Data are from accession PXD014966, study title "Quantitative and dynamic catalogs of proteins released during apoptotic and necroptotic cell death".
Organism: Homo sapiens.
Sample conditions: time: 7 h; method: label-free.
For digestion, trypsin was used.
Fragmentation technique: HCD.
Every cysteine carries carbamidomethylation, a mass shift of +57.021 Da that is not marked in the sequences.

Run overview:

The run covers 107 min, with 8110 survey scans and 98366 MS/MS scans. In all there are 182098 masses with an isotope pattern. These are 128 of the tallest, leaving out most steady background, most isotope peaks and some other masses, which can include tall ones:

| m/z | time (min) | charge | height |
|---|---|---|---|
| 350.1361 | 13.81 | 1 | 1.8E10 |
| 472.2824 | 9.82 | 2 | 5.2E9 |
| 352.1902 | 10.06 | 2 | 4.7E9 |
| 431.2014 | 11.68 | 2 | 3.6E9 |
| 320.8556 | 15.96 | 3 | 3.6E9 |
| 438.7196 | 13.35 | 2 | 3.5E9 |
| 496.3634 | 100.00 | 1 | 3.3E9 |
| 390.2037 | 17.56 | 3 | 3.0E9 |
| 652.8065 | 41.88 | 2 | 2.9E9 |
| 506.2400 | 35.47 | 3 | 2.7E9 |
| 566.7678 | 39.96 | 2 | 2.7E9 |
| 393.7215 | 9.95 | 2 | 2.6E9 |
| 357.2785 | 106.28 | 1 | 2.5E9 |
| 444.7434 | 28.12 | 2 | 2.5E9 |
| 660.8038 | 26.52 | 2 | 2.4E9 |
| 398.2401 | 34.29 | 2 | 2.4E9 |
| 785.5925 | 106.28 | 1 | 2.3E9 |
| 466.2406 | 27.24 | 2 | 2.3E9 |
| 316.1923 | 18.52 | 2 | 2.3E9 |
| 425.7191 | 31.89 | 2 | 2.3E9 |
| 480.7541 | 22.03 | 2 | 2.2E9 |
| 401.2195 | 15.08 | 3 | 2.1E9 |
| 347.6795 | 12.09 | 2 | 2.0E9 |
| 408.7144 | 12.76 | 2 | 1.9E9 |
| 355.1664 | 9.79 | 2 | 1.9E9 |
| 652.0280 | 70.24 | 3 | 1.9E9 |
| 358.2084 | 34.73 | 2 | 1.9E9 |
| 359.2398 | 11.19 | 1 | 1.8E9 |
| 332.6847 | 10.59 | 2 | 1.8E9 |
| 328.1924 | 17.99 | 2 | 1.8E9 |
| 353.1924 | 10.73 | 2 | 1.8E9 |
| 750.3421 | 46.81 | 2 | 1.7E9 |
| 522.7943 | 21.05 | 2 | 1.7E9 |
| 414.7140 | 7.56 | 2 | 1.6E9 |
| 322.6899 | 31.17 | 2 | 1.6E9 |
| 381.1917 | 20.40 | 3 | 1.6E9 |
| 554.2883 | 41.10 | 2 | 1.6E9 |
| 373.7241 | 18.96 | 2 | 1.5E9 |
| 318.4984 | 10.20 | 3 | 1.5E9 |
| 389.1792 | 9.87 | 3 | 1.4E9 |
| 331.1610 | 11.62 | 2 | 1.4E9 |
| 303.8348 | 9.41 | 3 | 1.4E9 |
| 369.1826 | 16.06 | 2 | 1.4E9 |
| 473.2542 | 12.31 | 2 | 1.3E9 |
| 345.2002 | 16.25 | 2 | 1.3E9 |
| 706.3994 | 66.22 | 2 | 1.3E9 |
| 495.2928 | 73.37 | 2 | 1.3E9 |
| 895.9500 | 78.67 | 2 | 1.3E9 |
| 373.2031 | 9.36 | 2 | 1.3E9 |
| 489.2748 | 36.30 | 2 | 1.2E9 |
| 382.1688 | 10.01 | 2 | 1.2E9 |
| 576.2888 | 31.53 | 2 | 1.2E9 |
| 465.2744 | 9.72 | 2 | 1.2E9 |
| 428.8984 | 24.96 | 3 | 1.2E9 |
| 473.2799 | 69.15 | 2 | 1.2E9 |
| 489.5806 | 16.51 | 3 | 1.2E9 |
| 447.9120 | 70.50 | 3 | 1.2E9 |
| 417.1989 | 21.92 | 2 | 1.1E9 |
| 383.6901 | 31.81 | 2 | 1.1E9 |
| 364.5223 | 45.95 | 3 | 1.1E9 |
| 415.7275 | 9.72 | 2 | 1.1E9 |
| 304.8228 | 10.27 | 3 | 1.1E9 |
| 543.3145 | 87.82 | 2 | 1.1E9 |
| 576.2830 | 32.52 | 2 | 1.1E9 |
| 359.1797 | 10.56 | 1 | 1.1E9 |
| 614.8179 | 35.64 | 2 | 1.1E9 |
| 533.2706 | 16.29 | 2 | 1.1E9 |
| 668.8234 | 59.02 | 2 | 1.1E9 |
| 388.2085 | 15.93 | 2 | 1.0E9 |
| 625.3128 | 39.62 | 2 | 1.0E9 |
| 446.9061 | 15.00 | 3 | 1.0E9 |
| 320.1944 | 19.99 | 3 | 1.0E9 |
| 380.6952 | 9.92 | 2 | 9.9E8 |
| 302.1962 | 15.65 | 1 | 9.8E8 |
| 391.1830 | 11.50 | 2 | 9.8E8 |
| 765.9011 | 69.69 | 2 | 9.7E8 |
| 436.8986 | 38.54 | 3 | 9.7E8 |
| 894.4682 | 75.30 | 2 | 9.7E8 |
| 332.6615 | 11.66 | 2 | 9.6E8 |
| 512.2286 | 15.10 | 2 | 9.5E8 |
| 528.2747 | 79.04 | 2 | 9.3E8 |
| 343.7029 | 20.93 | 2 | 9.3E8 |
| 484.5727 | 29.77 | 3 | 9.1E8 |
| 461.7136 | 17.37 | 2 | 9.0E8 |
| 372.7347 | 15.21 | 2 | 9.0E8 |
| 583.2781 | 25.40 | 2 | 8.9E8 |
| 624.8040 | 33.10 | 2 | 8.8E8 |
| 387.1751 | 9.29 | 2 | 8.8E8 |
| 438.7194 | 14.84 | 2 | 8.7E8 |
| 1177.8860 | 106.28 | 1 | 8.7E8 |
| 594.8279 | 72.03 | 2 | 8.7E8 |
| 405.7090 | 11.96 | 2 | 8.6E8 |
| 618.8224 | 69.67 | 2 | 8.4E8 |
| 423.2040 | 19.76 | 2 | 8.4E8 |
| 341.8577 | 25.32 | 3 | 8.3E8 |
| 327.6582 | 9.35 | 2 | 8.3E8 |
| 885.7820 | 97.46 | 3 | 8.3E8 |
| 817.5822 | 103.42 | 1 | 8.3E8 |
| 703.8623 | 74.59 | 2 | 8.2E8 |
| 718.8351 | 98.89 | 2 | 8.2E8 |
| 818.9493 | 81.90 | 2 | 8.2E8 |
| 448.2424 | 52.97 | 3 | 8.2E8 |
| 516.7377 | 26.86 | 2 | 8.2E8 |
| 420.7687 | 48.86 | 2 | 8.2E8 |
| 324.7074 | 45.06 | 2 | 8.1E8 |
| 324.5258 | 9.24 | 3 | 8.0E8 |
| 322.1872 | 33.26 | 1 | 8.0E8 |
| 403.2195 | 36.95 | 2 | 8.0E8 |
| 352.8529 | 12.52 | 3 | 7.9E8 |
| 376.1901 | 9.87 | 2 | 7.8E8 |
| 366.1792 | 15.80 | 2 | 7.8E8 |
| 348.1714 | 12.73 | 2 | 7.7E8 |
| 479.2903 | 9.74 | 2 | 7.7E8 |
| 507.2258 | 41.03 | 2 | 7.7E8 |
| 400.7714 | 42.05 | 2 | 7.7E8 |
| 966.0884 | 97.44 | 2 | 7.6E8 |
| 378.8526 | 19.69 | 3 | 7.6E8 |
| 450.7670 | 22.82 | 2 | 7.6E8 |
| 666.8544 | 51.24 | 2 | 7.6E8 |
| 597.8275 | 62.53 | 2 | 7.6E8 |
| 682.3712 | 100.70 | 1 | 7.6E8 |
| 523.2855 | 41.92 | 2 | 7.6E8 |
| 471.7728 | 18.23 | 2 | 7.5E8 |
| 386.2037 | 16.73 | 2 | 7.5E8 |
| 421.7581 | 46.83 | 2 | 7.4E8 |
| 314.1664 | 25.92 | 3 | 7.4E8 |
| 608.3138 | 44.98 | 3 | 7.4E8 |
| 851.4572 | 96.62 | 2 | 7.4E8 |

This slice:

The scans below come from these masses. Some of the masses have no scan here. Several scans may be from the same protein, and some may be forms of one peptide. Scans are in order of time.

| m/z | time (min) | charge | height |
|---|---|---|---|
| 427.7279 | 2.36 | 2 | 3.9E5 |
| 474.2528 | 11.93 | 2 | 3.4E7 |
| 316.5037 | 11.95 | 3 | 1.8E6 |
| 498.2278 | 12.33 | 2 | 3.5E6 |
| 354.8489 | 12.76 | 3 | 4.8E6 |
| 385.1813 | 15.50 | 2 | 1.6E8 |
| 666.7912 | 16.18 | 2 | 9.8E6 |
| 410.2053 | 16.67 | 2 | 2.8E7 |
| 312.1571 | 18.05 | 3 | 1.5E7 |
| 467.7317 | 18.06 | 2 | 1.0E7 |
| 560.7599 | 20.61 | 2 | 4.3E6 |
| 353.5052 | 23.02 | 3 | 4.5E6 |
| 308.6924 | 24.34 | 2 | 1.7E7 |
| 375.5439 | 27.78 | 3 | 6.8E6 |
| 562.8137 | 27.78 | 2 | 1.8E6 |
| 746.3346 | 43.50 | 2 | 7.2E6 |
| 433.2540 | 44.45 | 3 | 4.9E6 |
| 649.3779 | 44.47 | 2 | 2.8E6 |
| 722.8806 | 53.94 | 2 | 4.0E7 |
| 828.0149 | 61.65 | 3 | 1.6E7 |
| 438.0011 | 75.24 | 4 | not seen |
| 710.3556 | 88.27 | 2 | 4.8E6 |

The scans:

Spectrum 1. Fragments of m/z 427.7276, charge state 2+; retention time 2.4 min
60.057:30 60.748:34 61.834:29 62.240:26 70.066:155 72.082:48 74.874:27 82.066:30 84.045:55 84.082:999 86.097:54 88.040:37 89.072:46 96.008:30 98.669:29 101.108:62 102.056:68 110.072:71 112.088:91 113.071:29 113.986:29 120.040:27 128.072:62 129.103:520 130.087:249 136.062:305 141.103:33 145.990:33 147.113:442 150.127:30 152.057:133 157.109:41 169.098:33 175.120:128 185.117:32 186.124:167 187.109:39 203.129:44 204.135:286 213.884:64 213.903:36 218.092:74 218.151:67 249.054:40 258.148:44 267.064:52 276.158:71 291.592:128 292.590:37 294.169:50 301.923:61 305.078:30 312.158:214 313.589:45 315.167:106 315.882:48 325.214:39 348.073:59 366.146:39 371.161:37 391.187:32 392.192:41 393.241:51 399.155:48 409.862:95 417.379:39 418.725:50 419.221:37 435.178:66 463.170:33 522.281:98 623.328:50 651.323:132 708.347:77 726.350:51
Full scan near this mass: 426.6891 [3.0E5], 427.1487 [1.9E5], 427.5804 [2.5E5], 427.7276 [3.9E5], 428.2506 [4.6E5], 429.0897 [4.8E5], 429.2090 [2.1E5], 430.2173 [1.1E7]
Assignment: RHVEEGK (0.98)
Protein: Isoform 2 of Sorting nexin-18 (SNX18, Q96RF0-2)
Marked peaks:
mz,ion
84.082,K-NH3 immonium
129.103,y1-H2O
147.113,y1
204.135,y2
130.087,y1-NH3
186.124,y2-H2O
651.323,b5
315.167,y3-H2O
522.281,b4
112.088,R-NH3 immonium
708.347,b6
110.072,H immonium
276.158,b2-H2O
102.056,E immonium
101.108,K immonium
84.045,E-H2O immonium
393.241,b3
294.169,b2
418.725,p-H2O++
623.328,a5
72.082,V immonium
187.109,y2-NH3
419.221,p-NH3++

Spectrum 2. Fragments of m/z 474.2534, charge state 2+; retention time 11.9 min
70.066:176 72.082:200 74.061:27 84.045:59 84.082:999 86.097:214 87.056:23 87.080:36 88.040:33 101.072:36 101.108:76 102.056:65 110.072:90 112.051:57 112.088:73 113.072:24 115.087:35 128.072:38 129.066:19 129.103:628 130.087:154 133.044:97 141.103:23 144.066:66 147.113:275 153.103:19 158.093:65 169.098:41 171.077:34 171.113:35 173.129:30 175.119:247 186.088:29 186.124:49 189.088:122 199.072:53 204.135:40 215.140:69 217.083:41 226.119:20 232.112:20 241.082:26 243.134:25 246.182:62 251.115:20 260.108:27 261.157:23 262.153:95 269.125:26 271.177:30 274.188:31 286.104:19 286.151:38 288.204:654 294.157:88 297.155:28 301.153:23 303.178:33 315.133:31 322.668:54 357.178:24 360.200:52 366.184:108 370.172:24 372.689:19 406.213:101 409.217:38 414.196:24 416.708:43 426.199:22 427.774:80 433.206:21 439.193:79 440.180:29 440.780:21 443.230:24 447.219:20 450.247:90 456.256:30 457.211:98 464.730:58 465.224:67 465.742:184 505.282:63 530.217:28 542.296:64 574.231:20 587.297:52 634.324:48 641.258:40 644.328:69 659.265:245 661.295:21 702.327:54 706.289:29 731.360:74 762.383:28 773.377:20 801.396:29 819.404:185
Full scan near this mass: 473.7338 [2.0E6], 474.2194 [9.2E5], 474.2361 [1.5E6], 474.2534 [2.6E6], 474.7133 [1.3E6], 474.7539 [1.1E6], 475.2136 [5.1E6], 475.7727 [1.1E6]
Assignment: KGQEVCVK (0.99)
Protein: Eukaryotic translation initiation factor 5B (EIF5B, O60841)
Marked peaks:
mz,ion
84.082,K-NH3 immonium
129.103,y1-H2O
147.113,y1
72.082,V immonium
819.404,y7
465.742,p-NH3++
130.087,y1-NH3
406.213,y3
133.044,C(cam) immonium
101.108,a1
102.056,E immonium
542.296,b5
505.282,y4
246.182,y2
84.045,E-H2O immonium
702.327,b6
186.124,b2
634.324,y5
169.098,b2-NH3
101.072,Q immonium
315.133,int GQE
801.396,b7
297.155,b3-NH3
762.383,y6
443.230,b4
357.178,int QEV
426.199,b4-NH3
372.689,y6-H2O++

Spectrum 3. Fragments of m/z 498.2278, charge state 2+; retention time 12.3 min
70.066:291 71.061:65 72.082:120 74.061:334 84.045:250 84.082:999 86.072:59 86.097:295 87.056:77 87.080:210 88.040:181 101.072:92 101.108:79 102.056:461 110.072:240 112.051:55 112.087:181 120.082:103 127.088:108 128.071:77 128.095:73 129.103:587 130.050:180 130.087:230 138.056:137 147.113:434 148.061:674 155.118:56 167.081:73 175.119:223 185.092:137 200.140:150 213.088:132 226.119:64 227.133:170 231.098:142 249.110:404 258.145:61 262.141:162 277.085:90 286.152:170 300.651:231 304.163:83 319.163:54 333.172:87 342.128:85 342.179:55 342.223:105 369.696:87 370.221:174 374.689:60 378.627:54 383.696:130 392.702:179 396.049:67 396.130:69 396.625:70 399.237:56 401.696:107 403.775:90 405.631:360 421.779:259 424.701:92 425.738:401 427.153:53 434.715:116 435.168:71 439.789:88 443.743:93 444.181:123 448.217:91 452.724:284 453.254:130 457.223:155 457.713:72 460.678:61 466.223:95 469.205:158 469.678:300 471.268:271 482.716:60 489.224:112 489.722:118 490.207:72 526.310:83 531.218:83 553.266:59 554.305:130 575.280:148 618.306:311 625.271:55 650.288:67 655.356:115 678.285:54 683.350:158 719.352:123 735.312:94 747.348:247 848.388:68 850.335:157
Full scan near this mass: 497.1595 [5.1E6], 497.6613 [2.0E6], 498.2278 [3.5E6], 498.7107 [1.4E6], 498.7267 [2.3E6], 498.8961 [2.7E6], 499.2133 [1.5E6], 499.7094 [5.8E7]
Assignment: RNVTM[+15.9949]ETE (0.98)
Protein: Signal recognition particle 9 kDa protein (SRP9, P49458)
Marked peaks:
mz,ion
148.061,y1
102.056,E immonium
249.110,y2
74.061,T immonium
618.306,b5
471.268,b4
84.045,E-H2O immonium
747.348,b6
300.651,b5-H2O++
112.087,R-NH3 immonium
130.050,y1-H2O
370.221,b3
227.133,b4-H2O++
683.350,b6-CH4SO
231.098,y2-H2O
453.254,b4-H2O
554.305,b5-CH4SO
719.352,a6
72.082,V immonium
489.722,p-H2O++ M+1
489.224,p-H2O++
342.223,a3
424.701,b7++
87.056,N immonium
848.388,b7

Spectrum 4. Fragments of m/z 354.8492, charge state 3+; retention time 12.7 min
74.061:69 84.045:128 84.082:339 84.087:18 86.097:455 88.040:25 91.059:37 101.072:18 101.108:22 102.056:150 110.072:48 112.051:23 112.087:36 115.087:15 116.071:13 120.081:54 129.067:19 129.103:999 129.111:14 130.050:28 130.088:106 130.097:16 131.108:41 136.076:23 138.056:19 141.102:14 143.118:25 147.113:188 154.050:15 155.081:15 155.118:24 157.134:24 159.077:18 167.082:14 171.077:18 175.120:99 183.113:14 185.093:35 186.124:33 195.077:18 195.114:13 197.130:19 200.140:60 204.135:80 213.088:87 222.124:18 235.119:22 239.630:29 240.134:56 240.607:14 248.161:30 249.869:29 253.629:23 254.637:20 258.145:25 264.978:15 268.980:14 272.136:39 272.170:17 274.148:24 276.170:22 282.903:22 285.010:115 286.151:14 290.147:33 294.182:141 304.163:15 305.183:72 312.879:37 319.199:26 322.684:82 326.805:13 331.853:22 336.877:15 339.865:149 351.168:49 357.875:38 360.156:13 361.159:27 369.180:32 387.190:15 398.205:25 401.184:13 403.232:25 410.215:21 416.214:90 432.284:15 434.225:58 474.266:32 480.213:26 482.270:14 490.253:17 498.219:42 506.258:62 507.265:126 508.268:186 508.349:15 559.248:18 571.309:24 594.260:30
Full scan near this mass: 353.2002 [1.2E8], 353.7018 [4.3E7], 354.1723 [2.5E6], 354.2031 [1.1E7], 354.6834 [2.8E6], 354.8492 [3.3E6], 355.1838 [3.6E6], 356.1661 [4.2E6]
Assignment: EKEELETGK (0.99)
Protein: Eukaryotic translation initiation factor 5B (EIF5B, O60841)
Marked peaks:
mz,ion
129.103,y1-H2O
86.097,L/I immonium
84.082,K-NH3 immonium
147.113,y1
102.056,a1
84.045,E-H2O immonium
130.088,y1-NH3
416.214,y4-H2O
204.135,y2
305.183,y3
74.061,y1++
434.225,y4
240.134,b2-H2O
498.219,b4-H2O
185.093,b3-H2O++
186.124,y2-H2O
369.180,b3-H2O
258.145,b2
101.108,K immonium
387.190,b3

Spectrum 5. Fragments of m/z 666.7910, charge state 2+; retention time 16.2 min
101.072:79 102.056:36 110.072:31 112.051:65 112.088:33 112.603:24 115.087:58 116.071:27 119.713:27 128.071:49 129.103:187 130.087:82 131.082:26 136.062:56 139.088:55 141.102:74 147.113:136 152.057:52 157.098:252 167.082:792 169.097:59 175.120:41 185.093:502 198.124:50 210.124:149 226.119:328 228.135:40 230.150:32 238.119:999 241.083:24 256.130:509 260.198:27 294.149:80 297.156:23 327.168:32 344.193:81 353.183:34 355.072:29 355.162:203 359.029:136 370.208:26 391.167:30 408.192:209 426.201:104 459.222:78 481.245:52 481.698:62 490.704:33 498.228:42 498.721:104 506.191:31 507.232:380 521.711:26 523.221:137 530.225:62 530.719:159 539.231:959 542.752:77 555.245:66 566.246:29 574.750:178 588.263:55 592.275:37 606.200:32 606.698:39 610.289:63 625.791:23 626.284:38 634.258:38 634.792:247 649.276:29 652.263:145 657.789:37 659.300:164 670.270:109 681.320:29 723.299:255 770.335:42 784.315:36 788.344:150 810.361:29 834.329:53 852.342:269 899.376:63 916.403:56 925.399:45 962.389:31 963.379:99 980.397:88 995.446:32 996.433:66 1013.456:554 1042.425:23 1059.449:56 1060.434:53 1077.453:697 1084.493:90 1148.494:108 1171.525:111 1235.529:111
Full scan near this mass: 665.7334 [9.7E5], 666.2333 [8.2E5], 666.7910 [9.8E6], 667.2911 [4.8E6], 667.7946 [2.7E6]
Assignment: PSAPQEAEDNM[+15.9949]K (0.99)
Protein: LEM domain-containing protein 2 (LEMD2, Q8NC56)
Marked peaks:
mz,ion
238.119,b3-H2O
539.231,y9++
167.082,b2-H2O
1077.453,y9
1013.456,y9-CH4SO
256.130,b3
185.093,b2
507.232,y9-CH4SO++
226.119,int PQ
852.342,y7
723.299,y6
157.098,a2
634.792,p-CH4SO++
408.192,y3
355.162,int PQE
129.103,y1-H2O
574.750,y10++
659.300,y6-CH4SO
530.719,y9-NH3++
788.344,y7-CH4SO
652.263,y5
523.221,y4
147.113,y1
1171.525,y11-CH4SO
1235.529,y11
670.270,int PQEAED
1148.494,y10
426.201,int APQE
963.379,y8-NH3
1084.493,y10-CH4SO
980.397,y8
130.087,y1-NH3
344.193,y3-CH4SO
294.149,y2
101.072,Q immonium
459.222,y4-CH4SO
542.752,y10-CH4SO++
141.102,int AP-CO
555.245,int PQEAE
610.289,b6
481.698,y8-H2O++
530.225,y9-H2O++
169.097,int AP
1059.449,y9-H2O
916.403,y8-CH4SO
588.263,y5-CH4SO
1060.434,y9-NH3
834.329,y7-H2O
481.245,b5
198.124,int PQ-CO
925.399,b9
228.135,a3
634.258,y5-H2O
592.275,b6-H2O
657.789,p-H2O++
102.056,E immonium
353.183,b4
490.704,y8++
230.150,y2-CH4SO
962.389,y8-H2O
506.191,y4-NH3
391.167,y3-NH3
810.361,b8
681.320,b7
297.156,int APQ

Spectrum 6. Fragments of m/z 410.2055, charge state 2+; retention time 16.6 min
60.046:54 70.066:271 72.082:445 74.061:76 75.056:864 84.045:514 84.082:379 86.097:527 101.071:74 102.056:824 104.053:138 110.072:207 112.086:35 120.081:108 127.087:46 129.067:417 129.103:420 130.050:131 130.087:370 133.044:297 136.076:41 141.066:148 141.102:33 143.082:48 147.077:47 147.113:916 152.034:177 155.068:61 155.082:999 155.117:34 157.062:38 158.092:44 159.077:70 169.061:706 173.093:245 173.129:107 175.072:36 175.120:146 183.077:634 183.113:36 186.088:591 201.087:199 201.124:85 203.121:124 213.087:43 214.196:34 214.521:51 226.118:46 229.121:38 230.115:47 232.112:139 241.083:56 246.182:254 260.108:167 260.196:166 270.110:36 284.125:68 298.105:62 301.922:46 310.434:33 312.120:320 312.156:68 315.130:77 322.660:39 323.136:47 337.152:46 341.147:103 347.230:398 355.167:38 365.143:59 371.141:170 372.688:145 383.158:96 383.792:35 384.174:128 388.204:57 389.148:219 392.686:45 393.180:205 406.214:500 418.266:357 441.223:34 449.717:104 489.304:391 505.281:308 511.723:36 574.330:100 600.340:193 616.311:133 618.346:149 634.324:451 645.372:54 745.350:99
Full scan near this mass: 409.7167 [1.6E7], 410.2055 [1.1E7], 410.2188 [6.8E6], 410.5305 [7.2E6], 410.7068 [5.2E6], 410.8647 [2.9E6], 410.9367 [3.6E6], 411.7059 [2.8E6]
Compared with scan 2, the neutral mass is about 128.10 Da lighter. The peaks in common include that scan's y1, y2, y3, y4 and y5. Shifted by that mass: scan 2's b4 to 315.130 (b3 here).
Assignment: GQEVCVK (0.99)
Protein: Eukaryotic translation initiation factor 5B (EIF5B, O60841)
Marked peaks:
mz,ion
147.113,y1
102.056,E immonium
169.061,b2-NH3
186.088,b2
84.045,E-H2O immonium
406.214,y3
634.324,y5
72.082,V immonium
129.103,y1-H2O
84.082,K-NH3 immonium
130.087,y1-NH3
505.281,y4
133.044,C(cam) immonium
246.182,y2
389.148,int EVC
371.141,int EVC-H2O
372.688,y6-H2O++
616.311,y5-H2O
745.350,y6-NH3
315.130,b3
101.071,Q immonium
298.105,b3-NH3
388.204,y3-H2O
158.092,a2

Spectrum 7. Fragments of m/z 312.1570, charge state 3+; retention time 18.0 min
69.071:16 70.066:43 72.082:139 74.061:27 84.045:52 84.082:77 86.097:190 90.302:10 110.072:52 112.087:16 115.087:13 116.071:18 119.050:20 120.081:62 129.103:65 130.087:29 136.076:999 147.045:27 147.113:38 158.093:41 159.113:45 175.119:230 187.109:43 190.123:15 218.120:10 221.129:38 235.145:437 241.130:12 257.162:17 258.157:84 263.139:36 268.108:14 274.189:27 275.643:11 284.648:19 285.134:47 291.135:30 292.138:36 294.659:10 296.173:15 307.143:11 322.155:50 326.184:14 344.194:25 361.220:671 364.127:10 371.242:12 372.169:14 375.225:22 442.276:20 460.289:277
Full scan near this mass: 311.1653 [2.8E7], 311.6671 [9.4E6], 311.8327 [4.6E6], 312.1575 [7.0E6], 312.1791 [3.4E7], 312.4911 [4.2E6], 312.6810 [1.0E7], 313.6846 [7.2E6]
Assignment: FHSQLM[+15.9949]R (0.95)
Protein: Signal recognition particle 9 kDa protein (SRP9, P49458)
Marked peaks:
mz,ion
175.119,y1
86.097,L/I immonium
258.157,y2-CH4SO
120.081,F immonium
84.045,Q-NH3 immonium
110.072,H immonium
322.155,y2
285.134,b2
158.093,y1-NH3
112.087,R-NH3 immonium
372.169,b3
371.242,y3-CH4SO
218.120,y3++

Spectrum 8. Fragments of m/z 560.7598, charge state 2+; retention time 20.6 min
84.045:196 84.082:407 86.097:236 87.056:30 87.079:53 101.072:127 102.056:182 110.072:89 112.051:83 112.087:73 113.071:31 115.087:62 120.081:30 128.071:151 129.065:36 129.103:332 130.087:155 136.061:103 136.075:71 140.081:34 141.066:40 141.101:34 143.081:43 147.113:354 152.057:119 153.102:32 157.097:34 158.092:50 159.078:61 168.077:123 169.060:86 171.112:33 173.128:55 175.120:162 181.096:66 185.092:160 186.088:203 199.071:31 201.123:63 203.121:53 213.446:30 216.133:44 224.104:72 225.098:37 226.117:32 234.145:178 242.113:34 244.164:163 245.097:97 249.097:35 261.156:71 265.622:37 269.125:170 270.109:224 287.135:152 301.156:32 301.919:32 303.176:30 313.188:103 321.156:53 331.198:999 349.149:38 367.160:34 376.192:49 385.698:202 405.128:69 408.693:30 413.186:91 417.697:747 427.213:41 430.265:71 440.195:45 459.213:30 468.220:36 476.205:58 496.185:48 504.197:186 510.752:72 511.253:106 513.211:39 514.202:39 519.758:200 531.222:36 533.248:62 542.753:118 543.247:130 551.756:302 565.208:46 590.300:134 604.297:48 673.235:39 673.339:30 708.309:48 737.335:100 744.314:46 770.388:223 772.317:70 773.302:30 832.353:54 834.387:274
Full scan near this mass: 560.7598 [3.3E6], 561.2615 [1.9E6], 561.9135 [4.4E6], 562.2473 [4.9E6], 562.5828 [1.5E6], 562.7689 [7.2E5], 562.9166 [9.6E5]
Assignment: QGTPM[+15.9949]CVPSK (0.99)
Protein: Eukaryotic translation initiation factor 5B (EIF5B, O60841)
Marked peaks:
mz,ion
331.198,y3
417.697,y7++
84.082,K-NH3 immonium
147.113,y1
129.103,y1-H2O
551.756,p-H2O++
834.387,y7
270.109,b3-NH3
770.388,y7-CH4SO
186.088,b2
385.698,y7-CH4SO++
84.045,Q-NH3 immonium
504.197,int PM[+15.9949]CV
234.145,y2
269.125,b3-H2O
185.092,int PS
130.087,y1-NH3
287.135,b3
590.300,y5
101.072,a1
168.077,b2-H2O
313.188,y3-H2O
737.335,y6
245.097,int PM[+15.9949]
169.060,b2-NH3
430.265,y4
772.317,b7-H2O
405.128,int PM[+15.9949]C
159.078,int GT
158.092,a2
216.133,y2-H2O
141.066,int GT-H2O
513.211,b5-H2O
514.202,b5-NH3
468.220,y8++
531.222,b5
367.160,b4-NH3
157.097,int PS-CO
459.213,y8-H2O++
673.339,y6-CH4SO
773.302,b7-NH3
408.693,y7-H2O++

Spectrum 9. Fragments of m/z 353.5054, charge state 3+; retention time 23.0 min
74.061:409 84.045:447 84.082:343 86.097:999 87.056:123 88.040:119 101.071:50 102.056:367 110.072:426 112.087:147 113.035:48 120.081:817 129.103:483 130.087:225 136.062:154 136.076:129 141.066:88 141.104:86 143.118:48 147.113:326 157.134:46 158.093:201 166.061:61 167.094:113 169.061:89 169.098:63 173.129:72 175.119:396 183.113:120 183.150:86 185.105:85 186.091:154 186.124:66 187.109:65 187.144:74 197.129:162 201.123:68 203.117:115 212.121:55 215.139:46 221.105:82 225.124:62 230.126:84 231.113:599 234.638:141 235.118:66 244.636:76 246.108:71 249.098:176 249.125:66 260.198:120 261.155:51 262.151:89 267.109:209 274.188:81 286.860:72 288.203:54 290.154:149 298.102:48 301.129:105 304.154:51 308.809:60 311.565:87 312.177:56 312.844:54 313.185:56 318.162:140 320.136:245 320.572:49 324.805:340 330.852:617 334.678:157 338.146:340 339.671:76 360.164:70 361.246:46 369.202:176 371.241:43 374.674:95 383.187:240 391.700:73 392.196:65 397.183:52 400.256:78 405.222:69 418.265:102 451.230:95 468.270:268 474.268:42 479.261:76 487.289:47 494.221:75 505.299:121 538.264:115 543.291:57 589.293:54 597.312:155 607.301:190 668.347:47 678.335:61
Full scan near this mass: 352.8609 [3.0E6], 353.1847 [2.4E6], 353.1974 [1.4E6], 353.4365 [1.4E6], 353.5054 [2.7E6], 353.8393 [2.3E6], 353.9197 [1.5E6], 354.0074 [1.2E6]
Assignment: unidentified

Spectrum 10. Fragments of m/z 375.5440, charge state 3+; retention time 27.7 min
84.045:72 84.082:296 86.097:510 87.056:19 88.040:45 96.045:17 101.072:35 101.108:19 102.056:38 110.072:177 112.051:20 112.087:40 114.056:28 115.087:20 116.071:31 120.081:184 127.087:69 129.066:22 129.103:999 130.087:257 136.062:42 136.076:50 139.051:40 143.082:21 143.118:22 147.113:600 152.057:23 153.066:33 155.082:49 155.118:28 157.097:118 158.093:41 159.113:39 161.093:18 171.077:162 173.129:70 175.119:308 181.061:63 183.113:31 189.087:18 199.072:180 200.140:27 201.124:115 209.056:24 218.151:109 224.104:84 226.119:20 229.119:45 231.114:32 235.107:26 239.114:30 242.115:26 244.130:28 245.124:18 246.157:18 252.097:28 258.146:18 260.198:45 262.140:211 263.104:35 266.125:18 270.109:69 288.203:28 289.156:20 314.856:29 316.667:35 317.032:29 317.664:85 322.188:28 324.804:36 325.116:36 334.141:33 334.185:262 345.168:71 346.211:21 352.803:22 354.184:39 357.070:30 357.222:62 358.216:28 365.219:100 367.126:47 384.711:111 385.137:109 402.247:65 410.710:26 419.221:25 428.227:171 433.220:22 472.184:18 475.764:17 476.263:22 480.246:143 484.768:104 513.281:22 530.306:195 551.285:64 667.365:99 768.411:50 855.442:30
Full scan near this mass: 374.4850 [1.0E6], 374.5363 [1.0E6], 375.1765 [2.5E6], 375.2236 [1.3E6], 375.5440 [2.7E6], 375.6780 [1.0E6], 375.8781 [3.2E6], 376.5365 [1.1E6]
Assignment: GVLSTHQNIR (0.99)
Protein: Malonate--CoA ligase ACSF3, mitochondrial (ACSF3, Q4G176)
Marked peaks:
mz,ion
129.103,a2
86.097,L/I immonium
175.119,y1
334.185,y5++
530.306,y4
110.072,H immonium
428.227,y7++
171.077,int ST-H2O
157.097,b2
201.124,int LS
384.711,y6++
484.768,y8++
667.365,y5
84.045,Q-NH3 immonium
173.129,int LS-CO
402.247,y3
768.411,y6
158.093,y1-NH3
112.087,R-NH3 immonium
101.072,Q immonium
183.113,int LS-H2O
855.442,y7
239.114,int TH
288.203,y2
513.281,y4-NH3
289.156,b6-H2O++
87.056,N immonium
189.087,int ST
266.125,int HQ
161.093,int ST-CO

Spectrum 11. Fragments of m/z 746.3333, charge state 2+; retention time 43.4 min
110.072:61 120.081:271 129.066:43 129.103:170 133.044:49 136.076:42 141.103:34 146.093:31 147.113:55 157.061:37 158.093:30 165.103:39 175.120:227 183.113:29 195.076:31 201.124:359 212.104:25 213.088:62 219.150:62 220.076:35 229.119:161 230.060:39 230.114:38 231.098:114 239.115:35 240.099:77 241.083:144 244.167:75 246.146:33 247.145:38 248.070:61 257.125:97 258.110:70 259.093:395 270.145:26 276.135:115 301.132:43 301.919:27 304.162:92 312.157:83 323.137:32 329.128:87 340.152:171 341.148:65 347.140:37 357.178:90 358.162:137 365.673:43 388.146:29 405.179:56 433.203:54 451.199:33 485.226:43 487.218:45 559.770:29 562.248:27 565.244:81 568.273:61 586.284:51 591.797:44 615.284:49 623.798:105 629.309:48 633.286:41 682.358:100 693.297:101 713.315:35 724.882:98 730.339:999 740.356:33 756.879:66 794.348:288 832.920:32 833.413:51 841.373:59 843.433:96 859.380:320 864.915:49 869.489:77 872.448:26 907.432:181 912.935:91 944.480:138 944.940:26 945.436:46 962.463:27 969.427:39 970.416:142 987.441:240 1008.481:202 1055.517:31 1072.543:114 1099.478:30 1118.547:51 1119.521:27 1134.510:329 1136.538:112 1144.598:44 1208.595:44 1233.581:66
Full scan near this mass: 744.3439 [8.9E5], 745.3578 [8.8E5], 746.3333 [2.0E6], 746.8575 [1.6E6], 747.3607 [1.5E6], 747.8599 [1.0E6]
Assignment: EEVFQEPAEEER (0.99)
Protein: RNA-binding protein 27 (RBM27, Q9P2N5)
Marked peaks:
mz,ion
730.339,y6
259.093,b2
1134.510,y9
859.380,b7
120.081,F immonium
987.441,y8
175.120,y1
340.152,b3-H2O
241.083,b2-H2O
970.416,y8-NH3
358.162,b3
276.135,int FQ
231.098,a2
304.162,y2
240.099,int QE-H2O
258.110,int QE
1233.581,y10
219.150,int VF-CO
841.373,b7-H2O
405.179,int FQE
433.203,y3
615.284,b5-H2O
487.218,b4-H2O
365.673,y6++
633.286,b5
969.427,y8-H2O
247.145,int VF
230.114,int QE-CO
713.315,y6-NH3
158.093,y1-NH3
562.248,y4
Looks chimeric with: DIQQTLTQNM[+15.9949]ER, charge 2, m/z 746.86; its peaks: b2 229.119, b3 357.178, y3 451.199, y4 565.244, b5 586.284, y5 693.297, y6 794.348, y7 907.432, y8 1008.481, y9 1136.538

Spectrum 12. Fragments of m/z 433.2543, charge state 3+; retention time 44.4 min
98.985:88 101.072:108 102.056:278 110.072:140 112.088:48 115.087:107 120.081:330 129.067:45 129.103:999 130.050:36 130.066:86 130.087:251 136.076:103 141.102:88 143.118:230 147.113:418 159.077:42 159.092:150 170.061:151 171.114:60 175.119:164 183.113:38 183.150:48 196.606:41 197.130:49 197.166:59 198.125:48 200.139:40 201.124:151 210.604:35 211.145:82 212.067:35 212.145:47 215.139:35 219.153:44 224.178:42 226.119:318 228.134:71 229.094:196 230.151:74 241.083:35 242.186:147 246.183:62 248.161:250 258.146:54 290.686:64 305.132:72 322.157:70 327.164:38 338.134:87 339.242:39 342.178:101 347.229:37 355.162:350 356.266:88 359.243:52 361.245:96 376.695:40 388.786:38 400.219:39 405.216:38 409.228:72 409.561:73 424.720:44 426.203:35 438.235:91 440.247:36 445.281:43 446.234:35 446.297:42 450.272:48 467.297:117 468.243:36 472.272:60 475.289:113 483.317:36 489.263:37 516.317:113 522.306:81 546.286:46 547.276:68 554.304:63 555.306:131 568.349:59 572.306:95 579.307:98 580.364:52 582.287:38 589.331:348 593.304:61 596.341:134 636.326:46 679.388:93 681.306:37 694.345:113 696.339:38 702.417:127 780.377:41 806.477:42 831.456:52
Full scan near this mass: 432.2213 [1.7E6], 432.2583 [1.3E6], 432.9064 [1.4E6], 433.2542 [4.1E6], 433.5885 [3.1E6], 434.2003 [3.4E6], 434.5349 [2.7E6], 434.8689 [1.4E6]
Assignment: KIPQELNNITK (0.99)
Protein: RNA-binding protein 27 (RBM27, Q9P2N5)
Marked peaks:
mz,ion
129.103,y1-H2O
147.113,y1
355.162,int PQE
589.331,y5
102.056,E immonium
130.087,y1-NH3
248.161,y2
242.186,b2
596.341,b5
702.417,y6
467.297,b4
475.289,y4
101.072,Q immonium
342.178,int LNN
361.245,y3
572.306,y5-NH3
230.151,y2-H2O
568.349,a5
831.456,y7
450.272,b4-NH3
224.178,b2-H2O
339.242,b3
582.287,int PQELN
468.243,int IPQE

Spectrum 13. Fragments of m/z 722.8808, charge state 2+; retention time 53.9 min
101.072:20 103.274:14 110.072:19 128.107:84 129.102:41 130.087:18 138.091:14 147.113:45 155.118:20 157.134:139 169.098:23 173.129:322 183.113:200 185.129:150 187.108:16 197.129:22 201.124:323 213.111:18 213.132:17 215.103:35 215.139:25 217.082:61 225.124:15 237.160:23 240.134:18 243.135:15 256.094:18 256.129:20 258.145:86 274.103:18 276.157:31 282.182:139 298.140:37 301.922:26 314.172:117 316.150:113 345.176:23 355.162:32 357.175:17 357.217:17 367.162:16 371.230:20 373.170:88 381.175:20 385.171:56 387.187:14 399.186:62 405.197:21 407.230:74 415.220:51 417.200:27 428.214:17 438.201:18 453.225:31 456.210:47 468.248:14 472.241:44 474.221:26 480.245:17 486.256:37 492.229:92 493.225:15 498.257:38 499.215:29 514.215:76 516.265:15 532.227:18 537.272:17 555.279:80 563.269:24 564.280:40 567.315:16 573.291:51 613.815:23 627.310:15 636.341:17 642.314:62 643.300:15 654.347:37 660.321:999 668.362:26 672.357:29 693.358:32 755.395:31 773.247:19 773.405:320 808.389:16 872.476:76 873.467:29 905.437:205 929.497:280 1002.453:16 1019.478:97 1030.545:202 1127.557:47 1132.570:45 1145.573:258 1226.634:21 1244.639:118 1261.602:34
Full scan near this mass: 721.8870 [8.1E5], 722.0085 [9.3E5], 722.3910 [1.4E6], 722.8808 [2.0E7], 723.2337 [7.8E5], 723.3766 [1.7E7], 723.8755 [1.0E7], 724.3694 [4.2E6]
Assignment: VTVDTGVIPASEEK (0.99)
Protein: Eukaryotic translation initiation factor 5B (EIF5B, O60841)
Marked peaks:
mz,ion
660.321,y6
201.124,b2
173.129,a2
773.405,y7
929.497,y9
1145.573,y11
1030.545,y10
183.113,b2-H2O
282.182,b3-H2O
1244.639,y12
316.150,int TVD
492.229,y4
373.170,int VDTG
258.145,y2-H2O
555.279,b6-H2O
514.215,int PASEE
872.476,y8
642.314,y6-H2O
217.082,int DT
385.171,int PASE
573.291,b6
415.220,b4
1127.557,y11-H2O
147.113,y1
129.102,y1-H2O
564.280,y11-H2O++
498.257,b5-H2O
298.140,int TVD-H2O
654.347,b7-H2O
215.103,int VD
276.157,y2
755.395,y7-H2O
672.357,b7
417.200,int TVDT
474.221,y4-H2O
563.269,y5
169.098,int PA
613.815,y12-H2O++
1226.634,y12-H2O
405.197,y3
256.129,int PAS
371.230,int TGVI
274.103,int DTG
130.087,y1-NH3
256.094,int DTG-H2O
187.108,int VD-CO
516.265,b5
643.300,y6-NH3
387.187,y3-H2O

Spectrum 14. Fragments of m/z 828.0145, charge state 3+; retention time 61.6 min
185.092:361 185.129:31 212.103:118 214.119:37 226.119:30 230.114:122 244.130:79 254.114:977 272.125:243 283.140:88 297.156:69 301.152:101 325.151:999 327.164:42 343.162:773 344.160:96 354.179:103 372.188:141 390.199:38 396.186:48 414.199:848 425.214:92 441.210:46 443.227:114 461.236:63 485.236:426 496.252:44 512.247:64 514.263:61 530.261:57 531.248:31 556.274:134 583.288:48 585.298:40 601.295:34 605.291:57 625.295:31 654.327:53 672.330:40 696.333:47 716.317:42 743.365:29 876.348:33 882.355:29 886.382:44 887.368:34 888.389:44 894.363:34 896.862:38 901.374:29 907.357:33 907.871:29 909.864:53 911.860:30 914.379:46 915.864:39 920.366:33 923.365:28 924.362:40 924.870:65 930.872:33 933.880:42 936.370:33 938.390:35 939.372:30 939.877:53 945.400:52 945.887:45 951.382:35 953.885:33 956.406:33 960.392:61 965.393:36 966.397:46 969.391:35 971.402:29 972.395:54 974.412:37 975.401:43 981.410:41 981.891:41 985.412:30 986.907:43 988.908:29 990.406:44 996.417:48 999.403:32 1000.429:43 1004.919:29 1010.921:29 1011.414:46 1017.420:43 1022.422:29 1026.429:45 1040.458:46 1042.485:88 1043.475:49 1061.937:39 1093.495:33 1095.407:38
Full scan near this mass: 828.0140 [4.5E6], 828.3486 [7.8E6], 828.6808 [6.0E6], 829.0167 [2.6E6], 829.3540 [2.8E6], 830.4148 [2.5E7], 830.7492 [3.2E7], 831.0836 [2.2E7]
Assignment: no reliable match

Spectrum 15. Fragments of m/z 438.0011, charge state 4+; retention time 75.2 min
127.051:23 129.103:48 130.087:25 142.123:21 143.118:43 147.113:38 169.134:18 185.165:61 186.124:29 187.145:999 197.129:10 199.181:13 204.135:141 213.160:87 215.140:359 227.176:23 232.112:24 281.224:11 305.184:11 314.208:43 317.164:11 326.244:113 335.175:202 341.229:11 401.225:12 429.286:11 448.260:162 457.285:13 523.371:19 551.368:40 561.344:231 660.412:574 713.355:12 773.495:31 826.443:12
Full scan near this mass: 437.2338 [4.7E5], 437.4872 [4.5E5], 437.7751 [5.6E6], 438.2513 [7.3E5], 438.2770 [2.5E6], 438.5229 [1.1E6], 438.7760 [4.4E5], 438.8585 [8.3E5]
Assignment: LRAPIICVLGHVDTGK (0.90)
Protein: Eukaryotic translation initiation factor 5B (EIF5B, O60841)
Marked peaks:
mz,ion
204.135,y2
129.103,y1-H2O
551.368,b5
147.113,y1
186.124,y2-H2O
130.087,y1-NH3
523.371,a5
826.443,y8
713.355,y7
305.184,y3
341.229,b3
Looks chimeric with: TLVLLMGK, charge 2, m/z 437.78; its peaks: b2 215.140, b3 314.208, y3 335.175, y4 448.260, y5 561.344, y6 660.412, y7 773.495

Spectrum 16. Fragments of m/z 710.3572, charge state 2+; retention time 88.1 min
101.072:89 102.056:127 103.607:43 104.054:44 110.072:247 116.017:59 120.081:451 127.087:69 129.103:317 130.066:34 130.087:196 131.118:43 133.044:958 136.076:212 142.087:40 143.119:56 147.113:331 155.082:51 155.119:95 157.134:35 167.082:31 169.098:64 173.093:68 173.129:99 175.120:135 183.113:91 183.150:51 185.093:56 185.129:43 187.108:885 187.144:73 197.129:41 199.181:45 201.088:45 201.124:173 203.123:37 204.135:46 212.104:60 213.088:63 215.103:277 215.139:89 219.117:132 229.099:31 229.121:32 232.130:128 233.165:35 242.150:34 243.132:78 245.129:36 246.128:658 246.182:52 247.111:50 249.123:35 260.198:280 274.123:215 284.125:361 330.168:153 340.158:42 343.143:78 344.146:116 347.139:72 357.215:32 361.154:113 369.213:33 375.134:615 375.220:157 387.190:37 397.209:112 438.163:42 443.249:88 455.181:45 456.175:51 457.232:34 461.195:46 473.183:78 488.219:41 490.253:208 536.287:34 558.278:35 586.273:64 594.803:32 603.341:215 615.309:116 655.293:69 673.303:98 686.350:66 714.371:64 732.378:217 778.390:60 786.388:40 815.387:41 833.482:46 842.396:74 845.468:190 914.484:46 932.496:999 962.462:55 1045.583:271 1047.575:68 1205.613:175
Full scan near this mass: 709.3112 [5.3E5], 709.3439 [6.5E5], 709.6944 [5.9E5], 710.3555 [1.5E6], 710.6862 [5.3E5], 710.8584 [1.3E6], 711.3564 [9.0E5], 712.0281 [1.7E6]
Assignment: DVCISLEIDDLK (0.99)
Protein: Eukaryotic translation initiation factor 3 subunit J (EIF3J, O75822)
Marked peaks:
mz,ion
932.496,y8
133.044,C(cam) immonium
187.108,a2
375.134,b3
147.113,y1
129.103,y1-H2O
260.198,y2
215.103,b2
1045.583,y9
732.378,y6
603.341,y5
490.253,y4
130.087,y1-NH3
845.468,y7
1205.613,y10
330.168,int SLE
102.056,E immonium
344.146,int IDD
361.154,int CIS
443.249,int ISLE
343.143,int CIS-H2O
347.139,a3
714.371,y6-H2O
914.484,y8-H2O
488.219,b4
457.232,int IDDL
357.215,y3-H2O
594.803,y10-NH3++

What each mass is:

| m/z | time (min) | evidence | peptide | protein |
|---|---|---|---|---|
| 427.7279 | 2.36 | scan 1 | RHVEEGK | SNX18 |
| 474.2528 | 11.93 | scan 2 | KGQEVCVK | EIF5B |
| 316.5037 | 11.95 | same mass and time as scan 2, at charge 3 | KGQEVCVK | EIF5B |
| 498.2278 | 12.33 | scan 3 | RNVTM[+15.9949]ETE | SRP9 |
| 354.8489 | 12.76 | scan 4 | EKEELETGK | EIF5B |
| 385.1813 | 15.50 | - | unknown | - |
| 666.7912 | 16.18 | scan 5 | PSAPQEAEDNM[+15.9949]K | LEMD2 |
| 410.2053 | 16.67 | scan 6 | GQEVCVK | EIF5B |
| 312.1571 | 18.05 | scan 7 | FHSQLM[+15.9949]R | SRP9 |
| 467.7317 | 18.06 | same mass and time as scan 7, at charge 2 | FHSQLM[+15.9949]R | SRP9 |
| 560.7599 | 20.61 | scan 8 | QGTPM[+15.9949]CVPSK | EIF5B |
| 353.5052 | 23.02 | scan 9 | unknown | - |
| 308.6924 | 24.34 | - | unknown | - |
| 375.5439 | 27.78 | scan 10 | GVLSTHQNIR | ACSF3 |
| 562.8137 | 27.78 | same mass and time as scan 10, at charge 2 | GVLSTHQNIR | ACSF3 |
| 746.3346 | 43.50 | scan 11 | EEVFQEPAEEER | RBM27 |
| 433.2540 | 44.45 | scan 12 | KIPQELNNITK | RBM27 |
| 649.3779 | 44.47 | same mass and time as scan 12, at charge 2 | KIPQELNNITK | RBM27 |
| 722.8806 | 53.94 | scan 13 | VTVDTGVIPASEEK | EIF5B |
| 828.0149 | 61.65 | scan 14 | unknown | - |
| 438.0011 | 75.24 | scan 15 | LRAPIICVLGHVDTGK | EIF5B |
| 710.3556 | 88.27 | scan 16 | DVCISLEIDDLK | EIF3J |

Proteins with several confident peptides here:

- Scans 2, 4, 6, 8, 13 and 15: 6 peptides of Eukaryotic translation initiation factor 5B (EIF5B, O60841). These scans cover residues 255-263, 285-298, 629-644, 1121-1130 and 1153-1160 of its 1220 residues.
- Scans 3 and 7: 2 peptides of Signal recognition particle 9 kDa protein (SRP9, P49458). These scans cover residues 65-71 and 79-86 of its 86 residues.
- Scans 11 and 12: 2 peptides of RNA-binding protein 27 (RBM27, Q9P2N5). These scans cover residues 100-111 and 606-616 of its 1060 residues.